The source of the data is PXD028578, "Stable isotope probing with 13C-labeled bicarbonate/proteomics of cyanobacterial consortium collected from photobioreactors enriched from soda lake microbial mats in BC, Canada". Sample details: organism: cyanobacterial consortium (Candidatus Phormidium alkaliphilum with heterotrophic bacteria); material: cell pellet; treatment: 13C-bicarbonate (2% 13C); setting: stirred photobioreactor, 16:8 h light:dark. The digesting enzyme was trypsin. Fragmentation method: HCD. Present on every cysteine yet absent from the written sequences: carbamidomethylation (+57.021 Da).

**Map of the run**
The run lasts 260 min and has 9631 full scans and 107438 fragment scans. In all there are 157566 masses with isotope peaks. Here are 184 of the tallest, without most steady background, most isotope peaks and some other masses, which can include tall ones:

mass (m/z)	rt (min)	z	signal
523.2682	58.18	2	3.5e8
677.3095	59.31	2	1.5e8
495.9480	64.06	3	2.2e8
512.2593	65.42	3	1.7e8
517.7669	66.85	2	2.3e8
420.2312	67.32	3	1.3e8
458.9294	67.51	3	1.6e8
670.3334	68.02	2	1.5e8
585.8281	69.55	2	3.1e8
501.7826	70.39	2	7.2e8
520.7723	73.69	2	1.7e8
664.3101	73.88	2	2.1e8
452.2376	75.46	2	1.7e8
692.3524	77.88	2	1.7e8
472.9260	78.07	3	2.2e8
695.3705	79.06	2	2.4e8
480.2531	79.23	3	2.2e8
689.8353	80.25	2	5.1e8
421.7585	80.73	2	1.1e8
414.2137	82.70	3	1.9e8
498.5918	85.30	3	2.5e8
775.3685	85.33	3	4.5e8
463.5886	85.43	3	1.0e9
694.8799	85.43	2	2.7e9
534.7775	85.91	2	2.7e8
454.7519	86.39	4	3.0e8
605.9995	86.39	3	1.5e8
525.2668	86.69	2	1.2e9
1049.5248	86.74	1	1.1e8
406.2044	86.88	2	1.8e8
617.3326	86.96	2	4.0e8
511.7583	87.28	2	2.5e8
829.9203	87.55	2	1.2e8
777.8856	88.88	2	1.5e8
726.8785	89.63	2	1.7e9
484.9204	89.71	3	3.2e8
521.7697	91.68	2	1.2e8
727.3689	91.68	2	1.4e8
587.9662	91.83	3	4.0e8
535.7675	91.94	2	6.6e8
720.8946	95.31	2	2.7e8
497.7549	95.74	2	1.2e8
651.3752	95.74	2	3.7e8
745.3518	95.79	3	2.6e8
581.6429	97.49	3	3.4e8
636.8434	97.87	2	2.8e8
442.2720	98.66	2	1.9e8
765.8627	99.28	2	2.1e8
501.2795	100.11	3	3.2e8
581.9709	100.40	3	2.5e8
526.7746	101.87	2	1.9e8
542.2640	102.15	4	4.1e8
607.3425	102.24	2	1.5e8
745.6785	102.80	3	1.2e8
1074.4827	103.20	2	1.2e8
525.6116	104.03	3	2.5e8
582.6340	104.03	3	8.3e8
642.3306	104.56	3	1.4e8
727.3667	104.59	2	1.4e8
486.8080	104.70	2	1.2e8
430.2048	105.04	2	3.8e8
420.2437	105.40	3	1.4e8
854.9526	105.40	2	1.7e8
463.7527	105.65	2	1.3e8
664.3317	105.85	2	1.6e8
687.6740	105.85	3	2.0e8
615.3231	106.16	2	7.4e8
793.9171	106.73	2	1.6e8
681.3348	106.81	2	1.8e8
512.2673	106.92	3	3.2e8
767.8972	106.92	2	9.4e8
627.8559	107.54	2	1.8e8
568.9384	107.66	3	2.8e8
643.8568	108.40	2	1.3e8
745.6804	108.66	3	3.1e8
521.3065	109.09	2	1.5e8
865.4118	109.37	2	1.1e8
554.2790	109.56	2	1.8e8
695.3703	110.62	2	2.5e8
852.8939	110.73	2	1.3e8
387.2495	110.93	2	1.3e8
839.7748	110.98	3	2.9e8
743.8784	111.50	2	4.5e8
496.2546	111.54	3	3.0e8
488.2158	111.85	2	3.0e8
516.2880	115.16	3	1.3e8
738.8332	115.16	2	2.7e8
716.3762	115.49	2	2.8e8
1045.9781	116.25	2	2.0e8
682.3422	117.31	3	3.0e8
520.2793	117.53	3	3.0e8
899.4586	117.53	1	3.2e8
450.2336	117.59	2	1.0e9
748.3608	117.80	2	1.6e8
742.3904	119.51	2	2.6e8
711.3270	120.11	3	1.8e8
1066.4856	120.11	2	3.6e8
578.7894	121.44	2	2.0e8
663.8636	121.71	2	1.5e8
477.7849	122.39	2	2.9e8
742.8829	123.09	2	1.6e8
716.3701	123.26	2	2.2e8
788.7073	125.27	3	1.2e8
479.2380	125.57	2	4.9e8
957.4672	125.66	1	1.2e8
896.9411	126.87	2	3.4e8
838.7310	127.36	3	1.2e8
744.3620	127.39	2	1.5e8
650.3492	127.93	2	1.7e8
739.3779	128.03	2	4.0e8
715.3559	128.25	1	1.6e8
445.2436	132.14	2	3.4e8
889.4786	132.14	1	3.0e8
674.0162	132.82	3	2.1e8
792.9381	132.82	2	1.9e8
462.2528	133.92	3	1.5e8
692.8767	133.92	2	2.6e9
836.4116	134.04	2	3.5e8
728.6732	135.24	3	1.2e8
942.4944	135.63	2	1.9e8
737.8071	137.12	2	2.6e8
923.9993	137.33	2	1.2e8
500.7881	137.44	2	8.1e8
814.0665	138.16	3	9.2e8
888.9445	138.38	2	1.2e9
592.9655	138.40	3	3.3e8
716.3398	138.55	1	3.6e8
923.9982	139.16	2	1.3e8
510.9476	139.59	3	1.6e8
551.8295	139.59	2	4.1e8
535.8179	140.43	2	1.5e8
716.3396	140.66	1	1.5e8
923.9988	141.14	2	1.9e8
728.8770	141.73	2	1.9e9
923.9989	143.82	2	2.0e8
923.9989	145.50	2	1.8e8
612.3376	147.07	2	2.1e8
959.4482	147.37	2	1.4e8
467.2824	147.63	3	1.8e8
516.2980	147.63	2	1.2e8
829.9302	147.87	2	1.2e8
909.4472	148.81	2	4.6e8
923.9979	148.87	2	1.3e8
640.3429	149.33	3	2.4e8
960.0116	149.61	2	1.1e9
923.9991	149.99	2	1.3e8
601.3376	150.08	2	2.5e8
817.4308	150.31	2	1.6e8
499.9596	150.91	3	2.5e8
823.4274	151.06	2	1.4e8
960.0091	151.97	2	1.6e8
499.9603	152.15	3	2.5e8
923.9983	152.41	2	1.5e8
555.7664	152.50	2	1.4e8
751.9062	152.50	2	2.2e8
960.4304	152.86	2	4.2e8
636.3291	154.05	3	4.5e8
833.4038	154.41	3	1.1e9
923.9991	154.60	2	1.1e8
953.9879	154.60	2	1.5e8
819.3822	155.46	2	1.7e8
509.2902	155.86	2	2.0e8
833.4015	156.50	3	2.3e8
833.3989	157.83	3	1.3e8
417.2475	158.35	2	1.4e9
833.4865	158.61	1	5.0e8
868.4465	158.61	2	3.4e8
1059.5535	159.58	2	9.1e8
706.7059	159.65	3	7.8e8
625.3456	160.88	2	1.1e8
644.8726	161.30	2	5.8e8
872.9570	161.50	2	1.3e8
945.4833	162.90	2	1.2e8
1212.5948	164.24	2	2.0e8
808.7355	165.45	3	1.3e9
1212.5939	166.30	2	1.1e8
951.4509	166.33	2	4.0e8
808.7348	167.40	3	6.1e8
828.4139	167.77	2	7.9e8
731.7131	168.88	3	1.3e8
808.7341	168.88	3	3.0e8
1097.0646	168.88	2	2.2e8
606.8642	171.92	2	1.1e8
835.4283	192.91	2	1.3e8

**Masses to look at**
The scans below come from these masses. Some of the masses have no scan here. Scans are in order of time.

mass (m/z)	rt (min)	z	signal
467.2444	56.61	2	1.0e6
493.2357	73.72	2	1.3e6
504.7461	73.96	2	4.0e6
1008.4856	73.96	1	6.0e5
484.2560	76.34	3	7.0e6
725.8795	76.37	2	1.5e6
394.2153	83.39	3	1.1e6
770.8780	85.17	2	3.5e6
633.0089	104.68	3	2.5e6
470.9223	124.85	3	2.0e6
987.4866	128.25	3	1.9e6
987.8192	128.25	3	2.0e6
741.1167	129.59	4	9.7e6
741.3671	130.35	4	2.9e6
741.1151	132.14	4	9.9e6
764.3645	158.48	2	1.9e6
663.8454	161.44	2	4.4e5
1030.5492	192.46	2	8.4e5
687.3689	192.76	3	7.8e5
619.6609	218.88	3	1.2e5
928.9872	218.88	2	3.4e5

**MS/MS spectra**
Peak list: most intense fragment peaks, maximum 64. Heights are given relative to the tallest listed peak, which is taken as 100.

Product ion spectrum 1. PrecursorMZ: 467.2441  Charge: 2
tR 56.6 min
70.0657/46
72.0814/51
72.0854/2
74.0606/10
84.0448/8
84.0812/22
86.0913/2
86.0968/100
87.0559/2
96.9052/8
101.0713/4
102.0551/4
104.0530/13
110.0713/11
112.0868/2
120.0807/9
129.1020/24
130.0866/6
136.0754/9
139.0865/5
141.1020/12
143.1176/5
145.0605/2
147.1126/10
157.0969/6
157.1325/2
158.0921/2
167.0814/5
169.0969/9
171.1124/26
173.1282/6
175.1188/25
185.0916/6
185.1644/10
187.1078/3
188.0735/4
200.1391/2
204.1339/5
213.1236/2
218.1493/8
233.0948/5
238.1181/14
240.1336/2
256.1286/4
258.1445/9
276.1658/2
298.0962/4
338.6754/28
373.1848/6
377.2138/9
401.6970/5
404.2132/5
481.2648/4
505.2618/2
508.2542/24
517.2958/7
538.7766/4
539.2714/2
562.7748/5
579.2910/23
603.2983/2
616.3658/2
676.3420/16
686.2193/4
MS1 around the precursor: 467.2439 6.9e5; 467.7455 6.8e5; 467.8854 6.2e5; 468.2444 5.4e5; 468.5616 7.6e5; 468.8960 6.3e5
Peaks accounted for:
immonium L/I 86.10
immonium P 70.07
y6++ 338.68
b2 171.11
y1 175.12
y4 508.25
y5 579.29
y6 676.34
internal SPA-H2O 238.12
immonium M 104.05
internal PA-CO 141.10
immonium T 74.06
b3 258.14
y3 377.21
internal PA 169.10
y7-H2O++ 373.18
internal SP-CO 157.10
internal SP 185.09
internal MT 233.09
y8-H2O++ 401.70
internal SP-H2O 167.08
a2 143.12
internal SPA 256.13
internal GS 145.06
y1-NH3 158.09
b3-H2O 240.13
immonium R-NH3 112.09
y2 276.17
Sequence: LGSPAMTTR
Match confidence: 0.99
Other possibilities: -
Probable second peptide in the scan: HCESGDVVIADAK, charge 3, m/z 467.55; its peaks: y1 147.11, y2 218.15, b2 298.10, y4 404.21, y5 517.30, y6 616.37, b6 686.22

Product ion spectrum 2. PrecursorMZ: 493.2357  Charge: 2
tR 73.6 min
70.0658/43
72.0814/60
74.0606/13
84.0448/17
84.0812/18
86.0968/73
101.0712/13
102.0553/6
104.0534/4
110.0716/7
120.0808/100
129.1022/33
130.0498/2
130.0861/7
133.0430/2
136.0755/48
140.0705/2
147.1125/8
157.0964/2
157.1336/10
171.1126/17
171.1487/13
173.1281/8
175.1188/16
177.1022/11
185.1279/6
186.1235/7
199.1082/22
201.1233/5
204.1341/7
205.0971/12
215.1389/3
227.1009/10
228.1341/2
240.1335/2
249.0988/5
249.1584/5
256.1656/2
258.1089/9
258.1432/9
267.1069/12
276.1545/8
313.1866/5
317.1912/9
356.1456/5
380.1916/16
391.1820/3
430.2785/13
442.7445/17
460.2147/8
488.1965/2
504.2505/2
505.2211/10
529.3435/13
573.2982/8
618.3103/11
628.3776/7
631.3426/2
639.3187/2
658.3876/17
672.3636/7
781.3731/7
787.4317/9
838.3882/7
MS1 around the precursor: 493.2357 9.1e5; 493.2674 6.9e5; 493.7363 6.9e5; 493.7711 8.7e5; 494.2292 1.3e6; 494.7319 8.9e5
Peaks accounted for:
immonium F 120.08
immonium L/I 86.10
immonium Y 136.08
y1-H2O 129.10
immonium K-NH3 84.08
immonium E-H2O 84.04
b2 205.10
y5 618.31
a2 177.10
y4 505.22
y2-H2O 258.14
y1 147.11
y2 276.15
y7 838.39
y1-NH3 130.09
y6 781.37
immonium E 102.06
y3 391.18
y4-NH3 488.20
Sequence: FGYINDEK
Match confidence: 0.99
Other possibilities: -

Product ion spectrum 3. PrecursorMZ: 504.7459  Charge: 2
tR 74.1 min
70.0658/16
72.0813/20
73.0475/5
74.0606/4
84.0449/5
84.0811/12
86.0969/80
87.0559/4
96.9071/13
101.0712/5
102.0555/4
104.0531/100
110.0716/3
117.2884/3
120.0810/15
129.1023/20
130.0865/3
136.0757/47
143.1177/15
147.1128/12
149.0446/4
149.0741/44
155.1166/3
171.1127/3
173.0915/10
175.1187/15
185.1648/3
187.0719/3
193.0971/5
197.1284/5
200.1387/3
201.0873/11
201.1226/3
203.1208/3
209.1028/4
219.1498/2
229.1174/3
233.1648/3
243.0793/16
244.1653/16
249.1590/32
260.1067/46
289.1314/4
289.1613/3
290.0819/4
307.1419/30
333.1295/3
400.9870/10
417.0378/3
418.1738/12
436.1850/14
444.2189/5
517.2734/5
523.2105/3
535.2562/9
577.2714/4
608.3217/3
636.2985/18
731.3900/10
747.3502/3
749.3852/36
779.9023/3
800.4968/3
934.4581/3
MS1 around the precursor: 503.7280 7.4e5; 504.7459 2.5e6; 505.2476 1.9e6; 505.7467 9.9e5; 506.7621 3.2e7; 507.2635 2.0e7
Peaks accounted for:
immonium M 104.05
immonium L/I 86.10
b2 260.11
y6 749.39
y2 307.14
immonium V 72.08
y1-H2O 129.10
y5 636.30
b2-NH3 243.08
y3 436.19
y1 147.11
y3-H2O 418.17
immonium K-NH3 84.08
y4 535.26
immonium Q 101.07
immonium E-H2O 84.04
internal EC 290.08
immonium T 74.06
y2-H2O 289.13
immonium E 102.06
internal VE 229.12
internal TV 201.12
y1-NH3 130.09
Sequence: MQLTVECK
Match confidence: 0.99
Other possibilities: -

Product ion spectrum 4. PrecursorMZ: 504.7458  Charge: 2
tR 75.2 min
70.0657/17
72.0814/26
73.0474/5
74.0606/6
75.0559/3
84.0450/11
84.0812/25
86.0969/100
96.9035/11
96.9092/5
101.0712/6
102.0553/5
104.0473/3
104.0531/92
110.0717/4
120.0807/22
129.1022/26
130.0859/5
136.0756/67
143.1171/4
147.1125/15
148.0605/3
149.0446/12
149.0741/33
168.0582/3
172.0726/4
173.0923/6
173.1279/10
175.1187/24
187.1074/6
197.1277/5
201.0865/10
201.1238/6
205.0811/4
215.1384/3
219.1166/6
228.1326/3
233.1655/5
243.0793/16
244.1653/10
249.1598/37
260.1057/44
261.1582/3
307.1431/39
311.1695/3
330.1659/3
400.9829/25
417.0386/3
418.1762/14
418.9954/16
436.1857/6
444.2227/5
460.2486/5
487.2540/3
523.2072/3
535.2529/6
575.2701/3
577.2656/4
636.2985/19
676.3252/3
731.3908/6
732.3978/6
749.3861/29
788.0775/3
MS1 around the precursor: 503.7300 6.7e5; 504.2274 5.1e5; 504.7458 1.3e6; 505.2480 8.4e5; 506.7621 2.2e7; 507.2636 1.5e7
Same precursor as scan 3. Recurring here: scan 3's b2, y1, y2, y3, y4, y5 and y6.
Peaks accounted for:
immonium L/I 86.10
immonium M 104.05
b2 260.11
y2 307.14
y6 749.39
immonium V 72.08
y1-H2O 129.10
immonium K-NH3 84.08
y5 636.30
b2-NH3 243.08
y1 147.11
y3-H2O 418.18
immonium E-H2O 84.05
internal TV-CO 173.13
y3 436.19
immonium T 74.06
internal TV 201.12
y4 535.25
immonium Q 101.07
immonium E 102.06
internal LT-H2O 197.13
y1-NH3 130.09
internal TVE 330.17
internal LT 215.14
Sequence: MQLTVECK
Match confidence: 0.99
Other possibilities: -

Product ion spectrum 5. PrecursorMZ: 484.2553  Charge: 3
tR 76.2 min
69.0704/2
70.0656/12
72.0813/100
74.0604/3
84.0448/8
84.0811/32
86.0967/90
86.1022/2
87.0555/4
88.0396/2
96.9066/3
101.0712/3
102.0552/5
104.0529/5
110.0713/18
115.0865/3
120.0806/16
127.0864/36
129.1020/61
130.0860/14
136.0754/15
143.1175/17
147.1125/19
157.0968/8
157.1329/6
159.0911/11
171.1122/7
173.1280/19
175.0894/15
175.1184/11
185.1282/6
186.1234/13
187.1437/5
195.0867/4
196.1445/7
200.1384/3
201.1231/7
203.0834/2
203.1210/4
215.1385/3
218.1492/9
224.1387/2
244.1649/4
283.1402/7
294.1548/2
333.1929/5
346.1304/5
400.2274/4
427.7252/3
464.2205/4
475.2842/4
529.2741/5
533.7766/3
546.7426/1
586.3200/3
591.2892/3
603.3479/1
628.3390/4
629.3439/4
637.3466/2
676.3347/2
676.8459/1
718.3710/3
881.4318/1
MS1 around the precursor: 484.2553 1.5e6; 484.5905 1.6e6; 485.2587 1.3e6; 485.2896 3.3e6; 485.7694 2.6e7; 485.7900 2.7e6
Peaks accounted for:
immonium V 72.08
immonium L/I 86.10
a2 129.10
immonium K-NH3 84.08
y1 147.11
internal GL-CO 143.12
immonium Y 136.08
y1-NH3 130.09
internal GK 186.12
y2 218.15
b2 157.10
immonium Q-NH3 84.04
internal GL 171.11
y2-NH3 201.12
internal LA-CO 157.13
internal LA 185.13
y5 475.28
immonium Q 101.07
y10++ 533.78
y7 718.37
y1++ 74.06
y2-H2O 200.14
y11++ 591.29
y6-NH3 586.32
immonium D 88.04
y13++ 676.33
y6 603.35
y8 881.43
Sequence: VGLDGKYDQSGLAK
Match confidence: 0.99
Other possibilities: -

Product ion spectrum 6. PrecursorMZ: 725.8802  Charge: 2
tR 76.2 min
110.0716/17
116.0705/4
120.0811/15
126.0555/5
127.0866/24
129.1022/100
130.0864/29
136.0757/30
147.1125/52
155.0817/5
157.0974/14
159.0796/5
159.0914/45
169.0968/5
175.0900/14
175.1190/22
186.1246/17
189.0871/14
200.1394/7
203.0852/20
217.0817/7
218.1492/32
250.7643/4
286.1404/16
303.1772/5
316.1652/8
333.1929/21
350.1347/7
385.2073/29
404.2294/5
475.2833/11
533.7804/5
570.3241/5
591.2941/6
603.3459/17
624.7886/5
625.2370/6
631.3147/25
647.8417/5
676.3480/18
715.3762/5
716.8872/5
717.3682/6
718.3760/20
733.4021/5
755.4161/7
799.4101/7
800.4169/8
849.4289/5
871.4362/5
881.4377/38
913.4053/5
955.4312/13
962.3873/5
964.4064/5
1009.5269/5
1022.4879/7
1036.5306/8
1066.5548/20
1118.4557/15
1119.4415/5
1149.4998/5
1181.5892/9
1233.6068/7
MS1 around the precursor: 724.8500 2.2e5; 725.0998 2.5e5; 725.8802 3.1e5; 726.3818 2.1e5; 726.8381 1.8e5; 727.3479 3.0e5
Same neutral mass as scan 5, in a different charge state and at about the same time. The peaks in common include that scan's y2, y5, y6, y7, y8, y10++, y11++ and y13++.
Peaks accounted for:
a2 129.10
y1 147.11
y8 881.44
y2 218.15
immonium Y 136.08
b4 385.21
y1-NH3 130.09
y10 1066.55
y7 718.38
y13++ 676.35
internal GK 186.12
y6 603.35
internal GLD 286.14
b2 157.10
y5 475.28
y11 1181.59
b12 1233.61
y2-H2O 200.14
prec-NH3++ 717.37
y11++ 591.29
b6 570.32
y9 1009.53
y10++ 533.78
prec-H2O++ 716.89
y12++ 647.84
b7 733.40
b7-H2O 715.38
Sequence: VGLDGKYDQSGLAK
Match confidence: 0.99
Other possibilities: -

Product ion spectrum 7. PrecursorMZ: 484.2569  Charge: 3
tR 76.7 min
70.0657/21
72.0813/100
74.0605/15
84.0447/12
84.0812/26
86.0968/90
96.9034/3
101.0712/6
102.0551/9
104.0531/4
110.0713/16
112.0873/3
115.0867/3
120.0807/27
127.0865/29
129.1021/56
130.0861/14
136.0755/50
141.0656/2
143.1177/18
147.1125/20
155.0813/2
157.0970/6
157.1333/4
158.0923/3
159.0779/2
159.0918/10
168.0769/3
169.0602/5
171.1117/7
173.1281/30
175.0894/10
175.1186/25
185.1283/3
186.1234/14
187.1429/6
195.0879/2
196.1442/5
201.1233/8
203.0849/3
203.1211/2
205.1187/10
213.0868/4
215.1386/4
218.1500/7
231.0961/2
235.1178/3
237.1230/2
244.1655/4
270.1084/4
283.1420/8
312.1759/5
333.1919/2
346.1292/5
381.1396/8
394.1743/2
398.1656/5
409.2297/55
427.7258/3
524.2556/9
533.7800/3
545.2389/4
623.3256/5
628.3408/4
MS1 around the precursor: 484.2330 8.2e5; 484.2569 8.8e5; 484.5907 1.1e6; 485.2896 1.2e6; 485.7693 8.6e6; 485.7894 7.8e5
The same neutral mass as scan 6, in a different charge state. Recurring here: scan 6's b2, y1, y2 and y10++.
Peaks accounted for:
immonium V 72.08
immonium L/I 86.10
a2 129.10
immonium Y 136.08
immonium K-NH3 84.08
y1 147.11
internal GL-CO 143.12
y1++ 74.06
internal GK 186.12
y1-NH3 130.09
immonium Q-NH3 84.04
y2-NH3 201.12
y2 218.15
internal GL 171.11
b2 157.10
immonium Q 101.07
internal LA-CO 157.13
y10++ 533.78
internal LA 185.13
Sequence: VGLDGKYDQSGLAK
Match confidence: 0.90
Other possibilities: -

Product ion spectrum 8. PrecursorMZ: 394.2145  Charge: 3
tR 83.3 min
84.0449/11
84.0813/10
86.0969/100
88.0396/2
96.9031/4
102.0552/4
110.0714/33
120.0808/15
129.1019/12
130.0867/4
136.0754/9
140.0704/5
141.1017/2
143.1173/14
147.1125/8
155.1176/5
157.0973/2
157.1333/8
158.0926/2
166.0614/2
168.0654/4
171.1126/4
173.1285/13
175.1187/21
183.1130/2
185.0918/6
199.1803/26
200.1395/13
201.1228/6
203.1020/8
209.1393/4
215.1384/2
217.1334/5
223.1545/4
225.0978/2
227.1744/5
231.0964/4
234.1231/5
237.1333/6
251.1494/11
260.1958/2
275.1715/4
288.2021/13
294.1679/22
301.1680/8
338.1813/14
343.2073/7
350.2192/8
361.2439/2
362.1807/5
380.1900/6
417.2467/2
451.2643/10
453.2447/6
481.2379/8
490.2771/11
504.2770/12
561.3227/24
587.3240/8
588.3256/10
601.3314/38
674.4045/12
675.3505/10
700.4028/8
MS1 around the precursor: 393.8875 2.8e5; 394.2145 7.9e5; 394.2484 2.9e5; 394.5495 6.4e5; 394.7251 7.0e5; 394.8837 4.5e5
Peaks accounted for:
immonium L/I 86.10
y5 601.33
immonium H 110.07
y1 175.12
y2 288.20
y4 504.28
immonium E-H2O 84.04
y6 700.40
internal LHV 350.22
a2 203.10
b4 481.24
y5++ 301.17
internal ELH 380.19
a4 453.24
internal ELH-H2O 362.18
immonium E 102.06
b2 231.10
y3 417.25
y1-NH3 158.09
Sequence: TELHVPSELR
Match confidence: 0.99
Other possibilities: -

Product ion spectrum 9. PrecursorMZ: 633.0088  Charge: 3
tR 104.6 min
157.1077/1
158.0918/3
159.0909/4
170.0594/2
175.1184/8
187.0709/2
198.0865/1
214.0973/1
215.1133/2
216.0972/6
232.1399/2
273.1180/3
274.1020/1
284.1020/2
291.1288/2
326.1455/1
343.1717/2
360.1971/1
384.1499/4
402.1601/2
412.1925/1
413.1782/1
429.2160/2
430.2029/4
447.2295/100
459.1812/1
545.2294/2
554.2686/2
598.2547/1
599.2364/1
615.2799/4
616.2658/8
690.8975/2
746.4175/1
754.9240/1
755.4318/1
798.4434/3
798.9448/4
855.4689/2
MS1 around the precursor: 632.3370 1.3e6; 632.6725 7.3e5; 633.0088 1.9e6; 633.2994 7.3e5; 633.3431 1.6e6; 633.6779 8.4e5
Peaks accounted for:
y1 175.12
y14++ iso1 798.94
immonium W 159.09
y14++ 798.44
y1-NH3 158.09
b2-NH3 284.10
y15++ 855.47
y12++ 690.90
y13-NH3++ 746.42
y13++ iso1 755.43
y13++ 754.92
y1-H2O 157.11
Sequence: WNSQIVRPSNTPEIVR picked at isotope +1
Match confidence: 0.90
Other possibilities: -

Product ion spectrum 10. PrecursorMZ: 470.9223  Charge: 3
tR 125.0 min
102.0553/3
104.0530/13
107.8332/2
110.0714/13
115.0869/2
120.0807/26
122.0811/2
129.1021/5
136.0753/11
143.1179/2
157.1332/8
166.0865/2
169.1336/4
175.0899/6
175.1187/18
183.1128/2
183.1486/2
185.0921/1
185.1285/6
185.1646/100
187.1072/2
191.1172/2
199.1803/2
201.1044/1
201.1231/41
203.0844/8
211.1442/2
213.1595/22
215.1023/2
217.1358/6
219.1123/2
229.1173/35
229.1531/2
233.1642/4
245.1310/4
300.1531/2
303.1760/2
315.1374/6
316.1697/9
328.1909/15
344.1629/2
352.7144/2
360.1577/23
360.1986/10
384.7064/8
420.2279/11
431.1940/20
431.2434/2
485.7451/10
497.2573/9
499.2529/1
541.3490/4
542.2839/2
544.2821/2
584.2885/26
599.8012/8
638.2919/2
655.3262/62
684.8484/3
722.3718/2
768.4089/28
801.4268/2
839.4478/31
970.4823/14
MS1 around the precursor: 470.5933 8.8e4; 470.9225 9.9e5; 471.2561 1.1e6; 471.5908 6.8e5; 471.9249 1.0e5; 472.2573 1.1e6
Peaks accounted for:
a2 185.16
y6 655.33
internal DL-CO 201.12
internal DL 229.12
y8 839.45
y7 768.41
y5 584.29
internal DLM 360.16
b2 213.16
internal DLMA 431.19
y1 175.12
y9 970.48
immonium M 104.05
immonium H 110.07
y8++ 420.23
y3 360.20
y9++ 485.75
y4 497.26
internal LMA 316.17
internal AI-CO 157.13
internal MA 203.08
y7++ 384.71
y11++ 599.80
internal AI 185.13
internal LM-CO 217.14
internal MA-CO 175.09
internal LM 245.13
y2 303.18
y6-NH3 638.29
y10++ 542.28
internal VD-CO 187.11
internal VD 215.10
Sequence: LVDLMAIASHGQR
Match confidence: 0.99
Other possibilities: -

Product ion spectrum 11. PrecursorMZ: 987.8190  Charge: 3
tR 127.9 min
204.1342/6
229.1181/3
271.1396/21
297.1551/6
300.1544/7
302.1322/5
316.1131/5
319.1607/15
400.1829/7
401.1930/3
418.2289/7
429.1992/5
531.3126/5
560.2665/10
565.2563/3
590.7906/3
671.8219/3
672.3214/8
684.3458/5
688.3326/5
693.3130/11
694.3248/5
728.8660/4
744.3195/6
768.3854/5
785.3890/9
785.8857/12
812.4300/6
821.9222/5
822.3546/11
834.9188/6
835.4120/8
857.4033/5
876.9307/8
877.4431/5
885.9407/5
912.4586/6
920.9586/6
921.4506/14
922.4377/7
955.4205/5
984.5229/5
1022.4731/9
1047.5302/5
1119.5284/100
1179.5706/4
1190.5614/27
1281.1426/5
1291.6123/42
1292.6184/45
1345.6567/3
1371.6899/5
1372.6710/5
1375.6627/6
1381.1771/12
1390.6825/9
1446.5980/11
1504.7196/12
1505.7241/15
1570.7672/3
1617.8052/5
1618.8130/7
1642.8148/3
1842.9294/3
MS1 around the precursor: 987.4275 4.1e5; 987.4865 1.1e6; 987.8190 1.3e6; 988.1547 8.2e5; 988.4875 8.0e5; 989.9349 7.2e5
Peaks accounted for:
y11 1292.62
b3 271.14
y13 1505.72
y24++ 1381.18
b14++ iso1 785.89
b14++ 785.39
b12++ iso1 672.32
b16-NH3++ 876.93
b4 400.18
y14 1618.81
y7 922.44
b15++ 834.92
b17++ 920.96
b7 744.32
b17-NH3++ 912.46
b8 857.40
y22++ 1281.14
y5 694.32
y24-NH3++ 1372.67
internal AET 302.13
b11 1179.57
y23++ 1345.66
b12++ 671.82
Sequence: AQAETNEIKGHYLNVTAPTVEEMMKR picked at isotope +1
Match confidence: 0.80
Other possibilities: -

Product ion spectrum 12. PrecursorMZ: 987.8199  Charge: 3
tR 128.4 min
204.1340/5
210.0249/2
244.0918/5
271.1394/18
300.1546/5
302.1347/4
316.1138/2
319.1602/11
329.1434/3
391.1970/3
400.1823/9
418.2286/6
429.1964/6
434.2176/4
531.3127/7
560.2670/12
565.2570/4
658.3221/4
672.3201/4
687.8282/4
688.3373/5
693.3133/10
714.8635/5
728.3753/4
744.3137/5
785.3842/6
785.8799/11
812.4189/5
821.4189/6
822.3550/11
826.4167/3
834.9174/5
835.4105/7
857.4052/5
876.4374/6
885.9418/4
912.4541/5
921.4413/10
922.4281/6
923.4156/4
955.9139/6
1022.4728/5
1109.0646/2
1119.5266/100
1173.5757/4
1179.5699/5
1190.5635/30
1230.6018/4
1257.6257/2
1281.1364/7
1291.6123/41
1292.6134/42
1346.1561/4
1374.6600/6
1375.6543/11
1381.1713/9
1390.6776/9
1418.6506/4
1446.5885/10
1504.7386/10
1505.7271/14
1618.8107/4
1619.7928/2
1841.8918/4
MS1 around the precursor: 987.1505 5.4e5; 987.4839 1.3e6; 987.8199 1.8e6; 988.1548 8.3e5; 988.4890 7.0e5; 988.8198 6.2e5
Peaks accounted for:
y11 1292.61
b3 271.14
y13 1505.73
b14++ iso1 785.88
y12-NH3 iso1 1375.65
y24++ 1381.17
b4 400.18
y22++ 1281.14
b14++ 785.38
y12-NH3 1374.66
b16-H2O++ 876.44
b17-NH3++ 912.45
b15++ 834.92
b7 744.31
b11 1179.57
b8 857.41
y14 1618.81
y21++ 1230.60
y10-H2O 1173.58
y12-NH3++ 687.83
b13++ 728.38
internal AET 302.13
b15-NH3++ 826.42
internal QAE 329.14
internal YLN 391.20
y19++ 1109.06
Sequence: AQAETNEIKGHYLNVTAPTVEEMMKR picked at isotope +1
Match confidence: 0.85
Other possibilities: -

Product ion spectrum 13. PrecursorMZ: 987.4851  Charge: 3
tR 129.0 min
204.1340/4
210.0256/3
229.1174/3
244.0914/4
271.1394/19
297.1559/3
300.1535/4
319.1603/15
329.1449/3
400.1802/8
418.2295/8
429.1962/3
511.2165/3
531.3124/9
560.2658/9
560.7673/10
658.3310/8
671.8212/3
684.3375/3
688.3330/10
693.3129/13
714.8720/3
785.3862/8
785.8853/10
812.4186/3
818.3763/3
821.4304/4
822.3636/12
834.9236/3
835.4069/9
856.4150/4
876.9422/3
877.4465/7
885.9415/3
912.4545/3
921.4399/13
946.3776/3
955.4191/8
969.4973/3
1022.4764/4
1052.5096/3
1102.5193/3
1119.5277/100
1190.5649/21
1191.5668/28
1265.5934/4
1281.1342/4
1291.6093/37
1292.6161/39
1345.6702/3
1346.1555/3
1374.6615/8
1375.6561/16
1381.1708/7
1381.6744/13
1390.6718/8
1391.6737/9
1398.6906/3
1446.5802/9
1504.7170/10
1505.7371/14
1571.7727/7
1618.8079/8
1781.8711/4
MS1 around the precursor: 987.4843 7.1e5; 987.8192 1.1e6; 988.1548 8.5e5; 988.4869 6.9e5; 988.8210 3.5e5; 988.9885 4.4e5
Peaks accounted for:
y11 1292.62
y10 1191.57
b3 271.14
y13 1505.74
y24++ iso1 1381.67
b14++ iso1 785.89
y9++ 560.77
y12 1391.67
b14++ 785.39
b4 400.18
y12-NH3 1374.66
y14 1618.81
y24++ 1381.17
y15 1781.87
y22++ 1281.13
internal QAE 329.14
b15++ 834.92
y9-H2O 1102.52
b18++ 969.50
b17-NH3++ 912.45
b16-NH3++ 876.94
b12++ 671.82
y23++ 1345.67
Sequence: AQAETNEIKGHYLNVTAPTVEEMMKR
Match confidence: 0.90
Other possibilities: -

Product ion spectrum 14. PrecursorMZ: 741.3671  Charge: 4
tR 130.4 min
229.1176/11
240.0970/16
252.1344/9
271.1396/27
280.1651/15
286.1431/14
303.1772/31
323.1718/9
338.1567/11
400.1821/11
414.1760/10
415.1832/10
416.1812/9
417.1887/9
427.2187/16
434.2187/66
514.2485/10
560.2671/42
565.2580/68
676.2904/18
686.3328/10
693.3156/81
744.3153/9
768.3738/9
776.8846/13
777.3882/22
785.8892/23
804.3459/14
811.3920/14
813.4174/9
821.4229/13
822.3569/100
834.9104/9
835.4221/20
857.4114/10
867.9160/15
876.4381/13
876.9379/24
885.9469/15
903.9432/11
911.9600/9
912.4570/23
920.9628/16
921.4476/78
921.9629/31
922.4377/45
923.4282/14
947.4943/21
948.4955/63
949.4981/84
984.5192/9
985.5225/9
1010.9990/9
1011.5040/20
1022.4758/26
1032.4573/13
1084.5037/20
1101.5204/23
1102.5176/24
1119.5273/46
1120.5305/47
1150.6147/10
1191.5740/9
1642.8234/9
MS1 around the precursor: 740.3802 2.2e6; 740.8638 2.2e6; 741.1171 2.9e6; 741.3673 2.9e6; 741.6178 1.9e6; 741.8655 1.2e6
Peaks accounted for:
b17++ 921.45
y9 1120.53
y7 922.44
b3 271.14
b16-H2O++ 876.94
y9-H2O 1102.52
b14++ 785.89
b17-H2O++ 912.46
b14-H2O++ iso1 777.39
b19-H2O++ 1011.50
b15++ 835.42
internal PTVE 427.22
b16++ 885.95
b14-H2O++ 776.88
b4 400.18
b8 857.41
b7 744.32
y10 1191.57
Sequence: AQAETNEIKGHYLN[+0.9840]VTAPTVEEMMKR picked at isotope +1
Match confidence: 0.70
Other possibilities: -

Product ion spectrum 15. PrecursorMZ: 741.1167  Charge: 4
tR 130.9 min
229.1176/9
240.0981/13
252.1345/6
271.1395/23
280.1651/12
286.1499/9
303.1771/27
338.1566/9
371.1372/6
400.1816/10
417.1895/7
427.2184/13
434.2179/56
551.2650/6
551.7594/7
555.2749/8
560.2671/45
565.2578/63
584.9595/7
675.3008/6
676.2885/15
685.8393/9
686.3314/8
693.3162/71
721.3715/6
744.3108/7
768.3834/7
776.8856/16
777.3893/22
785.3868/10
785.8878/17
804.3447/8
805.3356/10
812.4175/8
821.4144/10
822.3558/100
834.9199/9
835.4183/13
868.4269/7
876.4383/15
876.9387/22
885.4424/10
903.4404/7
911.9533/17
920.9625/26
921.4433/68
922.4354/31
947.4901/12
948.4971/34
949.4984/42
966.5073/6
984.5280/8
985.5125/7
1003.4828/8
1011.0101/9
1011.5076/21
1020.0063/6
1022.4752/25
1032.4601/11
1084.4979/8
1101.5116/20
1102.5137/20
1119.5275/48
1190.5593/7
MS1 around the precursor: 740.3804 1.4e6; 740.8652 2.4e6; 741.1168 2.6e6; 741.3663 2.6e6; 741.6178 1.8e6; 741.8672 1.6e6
Peaks accounted for:
y7 922.44
b17++ 920.96
b3 271.14
b16-NH3++ 876.94
b19-NH3++ 1011.51
b17-H2O++ 911.95
b14++ iso1 785.89
b16-H2O++ 876.44
b15++ iso1 835.42
internal PTVE 427.22
b16++ 885.44
b14++ 785.39
b4 400.18
b15++ 834.92
b19-H2O++ 1011.01
b7 744.31
b19++ 1020.01
Sequence: AQAETNEIKGHYLNVTAPTVEEMMKR picked at isotope +1
Match confidence: 0.60
Other possibilities: -

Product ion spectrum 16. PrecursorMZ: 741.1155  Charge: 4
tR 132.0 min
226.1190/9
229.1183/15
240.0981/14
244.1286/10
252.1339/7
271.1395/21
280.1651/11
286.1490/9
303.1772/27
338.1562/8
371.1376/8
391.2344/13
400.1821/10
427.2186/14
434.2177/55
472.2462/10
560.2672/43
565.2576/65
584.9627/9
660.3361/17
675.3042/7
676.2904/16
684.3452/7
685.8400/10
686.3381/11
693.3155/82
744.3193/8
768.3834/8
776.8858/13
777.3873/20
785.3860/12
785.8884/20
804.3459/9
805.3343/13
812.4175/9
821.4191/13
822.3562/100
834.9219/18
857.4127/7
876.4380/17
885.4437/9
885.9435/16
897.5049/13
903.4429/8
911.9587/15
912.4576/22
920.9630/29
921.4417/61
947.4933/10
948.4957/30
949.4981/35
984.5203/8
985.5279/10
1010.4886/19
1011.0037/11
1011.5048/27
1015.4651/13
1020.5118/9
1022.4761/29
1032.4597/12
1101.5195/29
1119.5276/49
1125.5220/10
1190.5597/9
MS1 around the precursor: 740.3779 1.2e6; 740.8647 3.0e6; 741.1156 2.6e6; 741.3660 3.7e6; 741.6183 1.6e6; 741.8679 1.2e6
Peaks accounted for: none made
Sequence: none found

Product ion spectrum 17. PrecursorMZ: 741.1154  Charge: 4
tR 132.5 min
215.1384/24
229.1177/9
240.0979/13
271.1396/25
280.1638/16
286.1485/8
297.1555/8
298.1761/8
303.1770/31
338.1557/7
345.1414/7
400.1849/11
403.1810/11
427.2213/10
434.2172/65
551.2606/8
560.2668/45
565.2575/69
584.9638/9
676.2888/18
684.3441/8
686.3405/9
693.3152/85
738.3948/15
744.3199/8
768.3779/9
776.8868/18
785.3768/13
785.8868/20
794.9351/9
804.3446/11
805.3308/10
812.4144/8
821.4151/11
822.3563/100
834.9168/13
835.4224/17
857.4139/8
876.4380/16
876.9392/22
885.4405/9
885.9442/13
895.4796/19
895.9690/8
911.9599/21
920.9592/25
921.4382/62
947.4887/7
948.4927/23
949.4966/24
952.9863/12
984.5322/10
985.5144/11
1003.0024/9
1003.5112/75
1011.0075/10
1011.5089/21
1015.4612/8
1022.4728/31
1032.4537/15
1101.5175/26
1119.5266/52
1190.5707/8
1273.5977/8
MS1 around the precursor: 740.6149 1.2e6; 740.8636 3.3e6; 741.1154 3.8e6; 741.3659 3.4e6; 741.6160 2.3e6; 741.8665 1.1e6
Peaks accounted for:
b3 271.14
b16-H2O++ 876.94
b19-H2O++ 1011.51
b14++ 785.89
b14-H2O++ 776.89
b15++ 835.42
b16++ 885.94
b4 400.18
b9 985.51
b8 857.41
b22-NH3++ 1190.57
b7 744.32
Sequence: AQAETNEIKGHYLN[+0.9840]VTAPTVEEMMKR
Match confidence: 0.25
Other possibilities: -

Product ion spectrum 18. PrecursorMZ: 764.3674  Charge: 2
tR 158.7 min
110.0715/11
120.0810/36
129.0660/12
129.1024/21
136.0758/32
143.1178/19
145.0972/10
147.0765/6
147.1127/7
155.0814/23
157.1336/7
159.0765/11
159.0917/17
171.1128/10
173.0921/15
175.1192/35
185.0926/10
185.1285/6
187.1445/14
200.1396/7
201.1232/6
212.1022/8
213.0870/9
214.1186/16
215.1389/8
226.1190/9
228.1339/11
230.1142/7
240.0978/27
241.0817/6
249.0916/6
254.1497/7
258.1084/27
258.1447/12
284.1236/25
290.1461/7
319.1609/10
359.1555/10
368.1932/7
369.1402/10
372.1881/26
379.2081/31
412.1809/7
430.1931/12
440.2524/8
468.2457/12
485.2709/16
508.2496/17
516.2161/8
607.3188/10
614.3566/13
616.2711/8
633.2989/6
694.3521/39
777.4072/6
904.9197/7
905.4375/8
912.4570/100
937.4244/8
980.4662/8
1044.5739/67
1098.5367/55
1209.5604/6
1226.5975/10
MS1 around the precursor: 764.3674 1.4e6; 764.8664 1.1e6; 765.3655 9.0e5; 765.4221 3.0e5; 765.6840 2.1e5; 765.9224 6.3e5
Peaks accounted for:
y8 912.46
y9 1098.54
y6 694.35
immonium F 120.08
y1 175.12
y3 379.21
internal EQ-H2O 240.10
internal EQ 258.11
b3-H2O 284.12
b2-H2O 155.08
y4 508.25
immonium W 159.09
b2 173.09
b4 430.19
internal ASV 258.14
internal AS 159.08
y10 1226.60
internal TEQ 359.16
a2 145.10
y5 607.32
b5 616.27
b4-H2O 412.18
internal EQ-CO 230.11
y10-NH3 1209.56
Sequence: ATEQWFASVEGFR
Match confidence: 0.99
Other possibilities: -

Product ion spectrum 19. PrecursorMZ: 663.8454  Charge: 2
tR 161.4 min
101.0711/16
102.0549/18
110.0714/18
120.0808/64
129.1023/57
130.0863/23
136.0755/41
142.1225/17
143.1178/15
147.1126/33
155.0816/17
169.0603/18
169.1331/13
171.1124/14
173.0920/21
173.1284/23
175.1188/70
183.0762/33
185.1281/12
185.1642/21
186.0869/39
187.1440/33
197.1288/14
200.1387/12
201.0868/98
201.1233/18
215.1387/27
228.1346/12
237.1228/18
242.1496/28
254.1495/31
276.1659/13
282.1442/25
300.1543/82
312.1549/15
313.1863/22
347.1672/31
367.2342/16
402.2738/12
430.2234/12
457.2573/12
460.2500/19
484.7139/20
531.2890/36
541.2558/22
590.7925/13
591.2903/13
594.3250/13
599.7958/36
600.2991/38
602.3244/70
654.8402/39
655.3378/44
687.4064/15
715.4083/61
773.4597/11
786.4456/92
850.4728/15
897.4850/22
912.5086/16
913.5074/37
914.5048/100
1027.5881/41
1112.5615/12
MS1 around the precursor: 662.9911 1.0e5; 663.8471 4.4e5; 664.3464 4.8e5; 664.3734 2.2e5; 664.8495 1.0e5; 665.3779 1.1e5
Peaks accounted for:
immonium F 120.08
y1-H2O 129.10
prec-NH3++ 655.34
immonium Y 136.08
prec-H2O++ 654.84
a2 187.14
y1 147.11
b2 215.14
y1-NH3 130.09
y2-NH3 201.12
y7 687.41
y8 850.47
b3-H2O 312.15
b2-H2O 197.13
y2-H2O 200.14
y4 402.27
y10 1112.56
Sequence: LTDFYDAVLAAK
Match confidence: 0.75
Other possibilities: -

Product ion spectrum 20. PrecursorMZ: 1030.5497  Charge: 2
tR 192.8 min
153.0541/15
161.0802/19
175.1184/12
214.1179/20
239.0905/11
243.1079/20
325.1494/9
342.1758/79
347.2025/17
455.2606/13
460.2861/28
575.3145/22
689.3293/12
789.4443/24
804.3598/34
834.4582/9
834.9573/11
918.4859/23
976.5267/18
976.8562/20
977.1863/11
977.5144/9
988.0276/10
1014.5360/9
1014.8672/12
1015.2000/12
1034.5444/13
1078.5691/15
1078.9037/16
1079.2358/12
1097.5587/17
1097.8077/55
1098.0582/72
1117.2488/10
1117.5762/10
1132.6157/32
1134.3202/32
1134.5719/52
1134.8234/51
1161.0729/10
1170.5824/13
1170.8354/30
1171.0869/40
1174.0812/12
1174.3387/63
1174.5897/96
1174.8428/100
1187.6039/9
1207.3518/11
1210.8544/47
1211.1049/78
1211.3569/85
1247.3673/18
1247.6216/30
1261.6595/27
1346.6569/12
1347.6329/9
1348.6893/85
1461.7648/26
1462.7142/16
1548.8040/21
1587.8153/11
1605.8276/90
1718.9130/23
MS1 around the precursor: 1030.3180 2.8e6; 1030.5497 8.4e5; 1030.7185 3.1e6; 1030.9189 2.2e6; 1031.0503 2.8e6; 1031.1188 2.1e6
Peaks accounted for:
y15 1605.83
y12 1348.69
b3 342.18
y10 1132.62
y4 460.29
y11 1261.66
y13 1461.76
y7 789.44
y8 918.49
y16 1718.91
y5 575.31
y14 1548.80
b2 214.12
y3 347.20
b4 455.26
y1 175.12
y15-H2O 1587.82
b3-NH3 325.15
y9-NH3 1014.54
Sequence: VNQIGSLSETLETIDLATR
Match confidence: 0.99
Other possibilities: -

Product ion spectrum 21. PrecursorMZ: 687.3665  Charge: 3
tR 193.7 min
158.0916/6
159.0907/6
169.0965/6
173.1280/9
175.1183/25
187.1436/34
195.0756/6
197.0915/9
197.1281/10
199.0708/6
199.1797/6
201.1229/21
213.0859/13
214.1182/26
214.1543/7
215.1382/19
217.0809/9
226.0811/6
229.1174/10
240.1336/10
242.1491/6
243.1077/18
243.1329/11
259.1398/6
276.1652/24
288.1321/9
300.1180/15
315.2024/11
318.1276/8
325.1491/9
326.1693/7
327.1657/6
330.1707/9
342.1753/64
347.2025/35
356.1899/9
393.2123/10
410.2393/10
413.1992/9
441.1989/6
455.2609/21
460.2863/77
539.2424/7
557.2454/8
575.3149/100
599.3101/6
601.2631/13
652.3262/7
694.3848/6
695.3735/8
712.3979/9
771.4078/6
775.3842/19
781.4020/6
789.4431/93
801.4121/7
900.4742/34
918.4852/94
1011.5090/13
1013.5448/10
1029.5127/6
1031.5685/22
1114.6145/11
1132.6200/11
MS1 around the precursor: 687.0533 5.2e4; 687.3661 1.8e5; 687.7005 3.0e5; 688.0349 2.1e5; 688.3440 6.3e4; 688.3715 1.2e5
The same neutral mass as scan 20, in a different charge state. Shared peaks include scan 20's b4, y1, y3, y4, y5, y7, y8 and y10.
Peaks accounted for:
y5 575.31
y8 918.49
y7 789.44
y4 460.29
b3 342.18
y3 347.20
y8-H2O 900.47
internal TL-CO 187.14
b2 214.12
y1 175.12
y2 276.17
y9 1031.57
b4 455.26
internal SL 201.12
internal TL 215.14
internal NQ 243.11
internal SET-H2O 300.12
b10-H2O 1011.51
y10 1132.62
internal LE 243.13
y10-H2O 1114.61
internal ID 229.12
internal TL-H2O 197.13
b2-NH3 197.09
internal SL-CO 173.13
b7 712.40
internal NQI 356.19
b3-NH3 325.15
internal SE 217.08
b7-NH3 695.37
internal SET 318.13
internal QI-CO 214.15
b7-H2O 694.38
b6 599.31
b10 1029.51
internal SE-H2O 199.07
y2-NH3 259.14
internal QI 242.15
y1-NH3 158.09
Sequence: VNQIGSLSETLETIDLATR
Match confidence: 0.99
Other possibilities: -

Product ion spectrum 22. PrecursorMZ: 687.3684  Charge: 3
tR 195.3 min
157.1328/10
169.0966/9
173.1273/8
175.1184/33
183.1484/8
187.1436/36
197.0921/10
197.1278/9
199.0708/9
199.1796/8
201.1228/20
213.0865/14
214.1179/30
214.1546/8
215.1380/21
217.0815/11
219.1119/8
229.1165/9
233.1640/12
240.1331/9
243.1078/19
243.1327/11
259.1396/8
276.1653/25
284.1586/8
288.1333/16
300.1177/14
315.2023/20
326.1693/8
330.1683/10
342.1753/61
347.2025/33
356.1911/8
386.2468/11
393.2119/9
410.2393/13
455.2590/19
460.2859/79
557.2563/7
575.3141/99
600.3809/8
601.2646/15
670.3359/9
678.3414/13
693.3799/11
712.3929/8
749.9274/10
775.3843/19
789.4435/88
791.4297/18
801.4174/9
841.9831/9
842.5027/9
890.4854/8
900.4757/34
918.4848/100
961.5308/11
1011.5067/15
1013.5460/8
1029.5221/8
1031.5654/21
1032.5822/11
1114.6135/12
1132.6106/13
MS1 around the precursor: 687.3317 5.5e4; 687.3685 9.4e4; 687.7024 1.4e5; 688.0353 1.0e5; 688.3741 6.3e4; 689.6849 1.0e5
Same neutral mass as scan 20, at another charge, but 3 min later. The peaks in common include scan 20's b4, y1, y3, y4, y5, y7, y8 and y10.
Peaks accounted for:
y8 918.48
y5 575.31
y7 789.44
y4 460.29
b3 342.18
internal TL-CO 187.14
y8-H2O 900.48
y3 347.20
y1 175.12
b2 214.12
y2 276.17
internal TL 215.14
y9 1031.57
internal SL 201.12
internal NQ 243.11
b4 455.26
b10-H2O 1011.51
y10 1132.61
y10-H2O 1114.61
internal LE 243.13
internal SE 217.08
b2-NH3 197.09
internal ID 229.12
internal TL-H2O 197.13
internal SE-H2O 199.07
b7 712.39
y2-NH3 259.14
b10 1029.52
internal SL-CO 173.13
internal NQI 356.19
Sequence: VNQIGSLSETLETIDLATR
Match confidence: 0.99
Other possibilities: -

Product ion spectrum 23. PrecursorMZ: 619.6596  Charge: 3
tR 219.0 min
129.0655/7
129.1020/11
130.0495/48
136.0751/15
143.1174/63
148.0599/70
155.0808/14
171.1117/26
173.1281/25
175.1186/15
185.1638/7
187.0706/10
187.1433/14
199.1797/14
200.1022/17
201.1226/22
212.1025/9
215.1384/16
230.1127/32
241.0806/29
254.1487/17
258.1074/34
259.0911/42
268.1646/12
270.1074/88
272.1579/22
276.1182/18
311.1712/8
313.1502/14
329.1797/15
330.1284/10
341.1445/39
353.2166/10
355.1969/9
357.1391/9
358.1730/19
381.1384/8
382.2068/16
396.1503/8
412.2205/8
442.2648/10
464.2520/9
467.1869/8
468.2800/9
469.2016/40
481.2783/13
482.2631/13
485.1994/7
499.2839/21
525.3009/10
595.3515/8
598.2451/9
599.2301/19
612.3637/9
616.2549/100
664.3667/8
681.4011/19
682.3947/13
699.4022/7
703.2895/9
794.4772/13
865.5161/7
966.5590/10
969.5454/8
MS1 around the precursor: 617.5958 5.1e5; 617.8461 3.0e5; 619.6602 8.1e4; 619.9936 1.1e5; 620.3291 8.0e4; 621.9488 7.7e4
Peaks accounted for:
y6 616.25
internal PGD 270.11
y1 148.06
a2 143.12
y1-H2O 130.05
y2-NH3 259.09
internal PGDAQ 469.20
internal PGDA 341.14
y2-H2O 258.11
internal TQ 230.11
b2 171.11
internal LS-CO 173.13
internal LS 201.12
b3 272.16
b5 499.28
b7-H2O 681.40
y6-NH3 599.23
y2 276.12
internal AQ 200.10
b3-H2O 254.15
b4-H2O 382.21
internal LT 215.14
internal TQV 329.18
internal LT-CO 187.14
internal PG 155.08
b5-NH3 482.26
b5-H2O 481.28
b8-H2O 794.48
internal LTQV 442.26
y3-NH3 330.13
b10-H2O 966.56
internal DA 187.07
internal LGSP 355.20
internal SPGD 357.14
internal TQ-H2O 212.10
y7 703.29
b6 612.36
y6-H2O 598.25
b6-NH3 595.35
internal TQV-H2O 311.17
b7 699.40
b9-H2O 865.52
Sequence: GLTQVLSLATLGSPGDAQE
Match confidence: 0.99
Other possibilities: -

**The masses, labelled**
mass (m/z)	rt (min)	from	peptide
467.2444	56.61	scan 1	LGSPAMTTR
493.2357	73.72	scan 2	FGYINDEK
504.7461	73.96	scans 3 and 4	MQLTVECK
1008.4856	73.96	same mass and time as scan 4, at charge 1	MQLTVECK
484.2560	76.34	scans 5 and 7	VGLDGKYDQSGLAK
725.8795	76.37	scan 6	VGLDGKYDQSGLAK
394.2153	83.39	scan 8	TELHVPSELR
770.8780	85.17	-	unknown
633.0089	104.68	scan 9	WNSQIVRPSNTPEIVR picked at isotope +1
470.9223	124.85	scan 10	LVDLMAIASHGQR
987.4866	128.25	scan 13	AQAETNEIKGHYLNVTAPTVEEMMKR
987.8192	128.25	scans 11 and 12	AQAETNEIKGHYLNVTAPTVEEMMKR picked at isotope +1
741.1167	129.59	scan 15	AQAETNEIKGHYLNVTAPTVEEMMKR picked at isotope +1 (uncertain)
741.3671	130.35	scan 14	AQAETNEIKGHYLN[+0.9840]VTAPTVEEMMKR picked at isotope +1 (uncertain)
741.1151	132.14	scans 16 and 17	AQAETNEIKGHYLN[+0.9840]VTAPTVEEMMKR (only a guess)
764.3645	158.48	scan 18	ATEQWFASVEGFR
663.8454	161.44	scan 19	LTDFYDAVLAAK (uncertain)
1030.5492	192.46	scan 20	VNQIGSLSETLETIDLATR
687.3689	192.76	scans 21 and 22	VNQIGSLSETLETIDLATR
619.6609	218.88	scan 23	GLTQVLSLATLGSPGDAQE
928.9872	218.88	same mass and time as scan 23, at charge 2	GLTQVLSLATLGSPGDAQE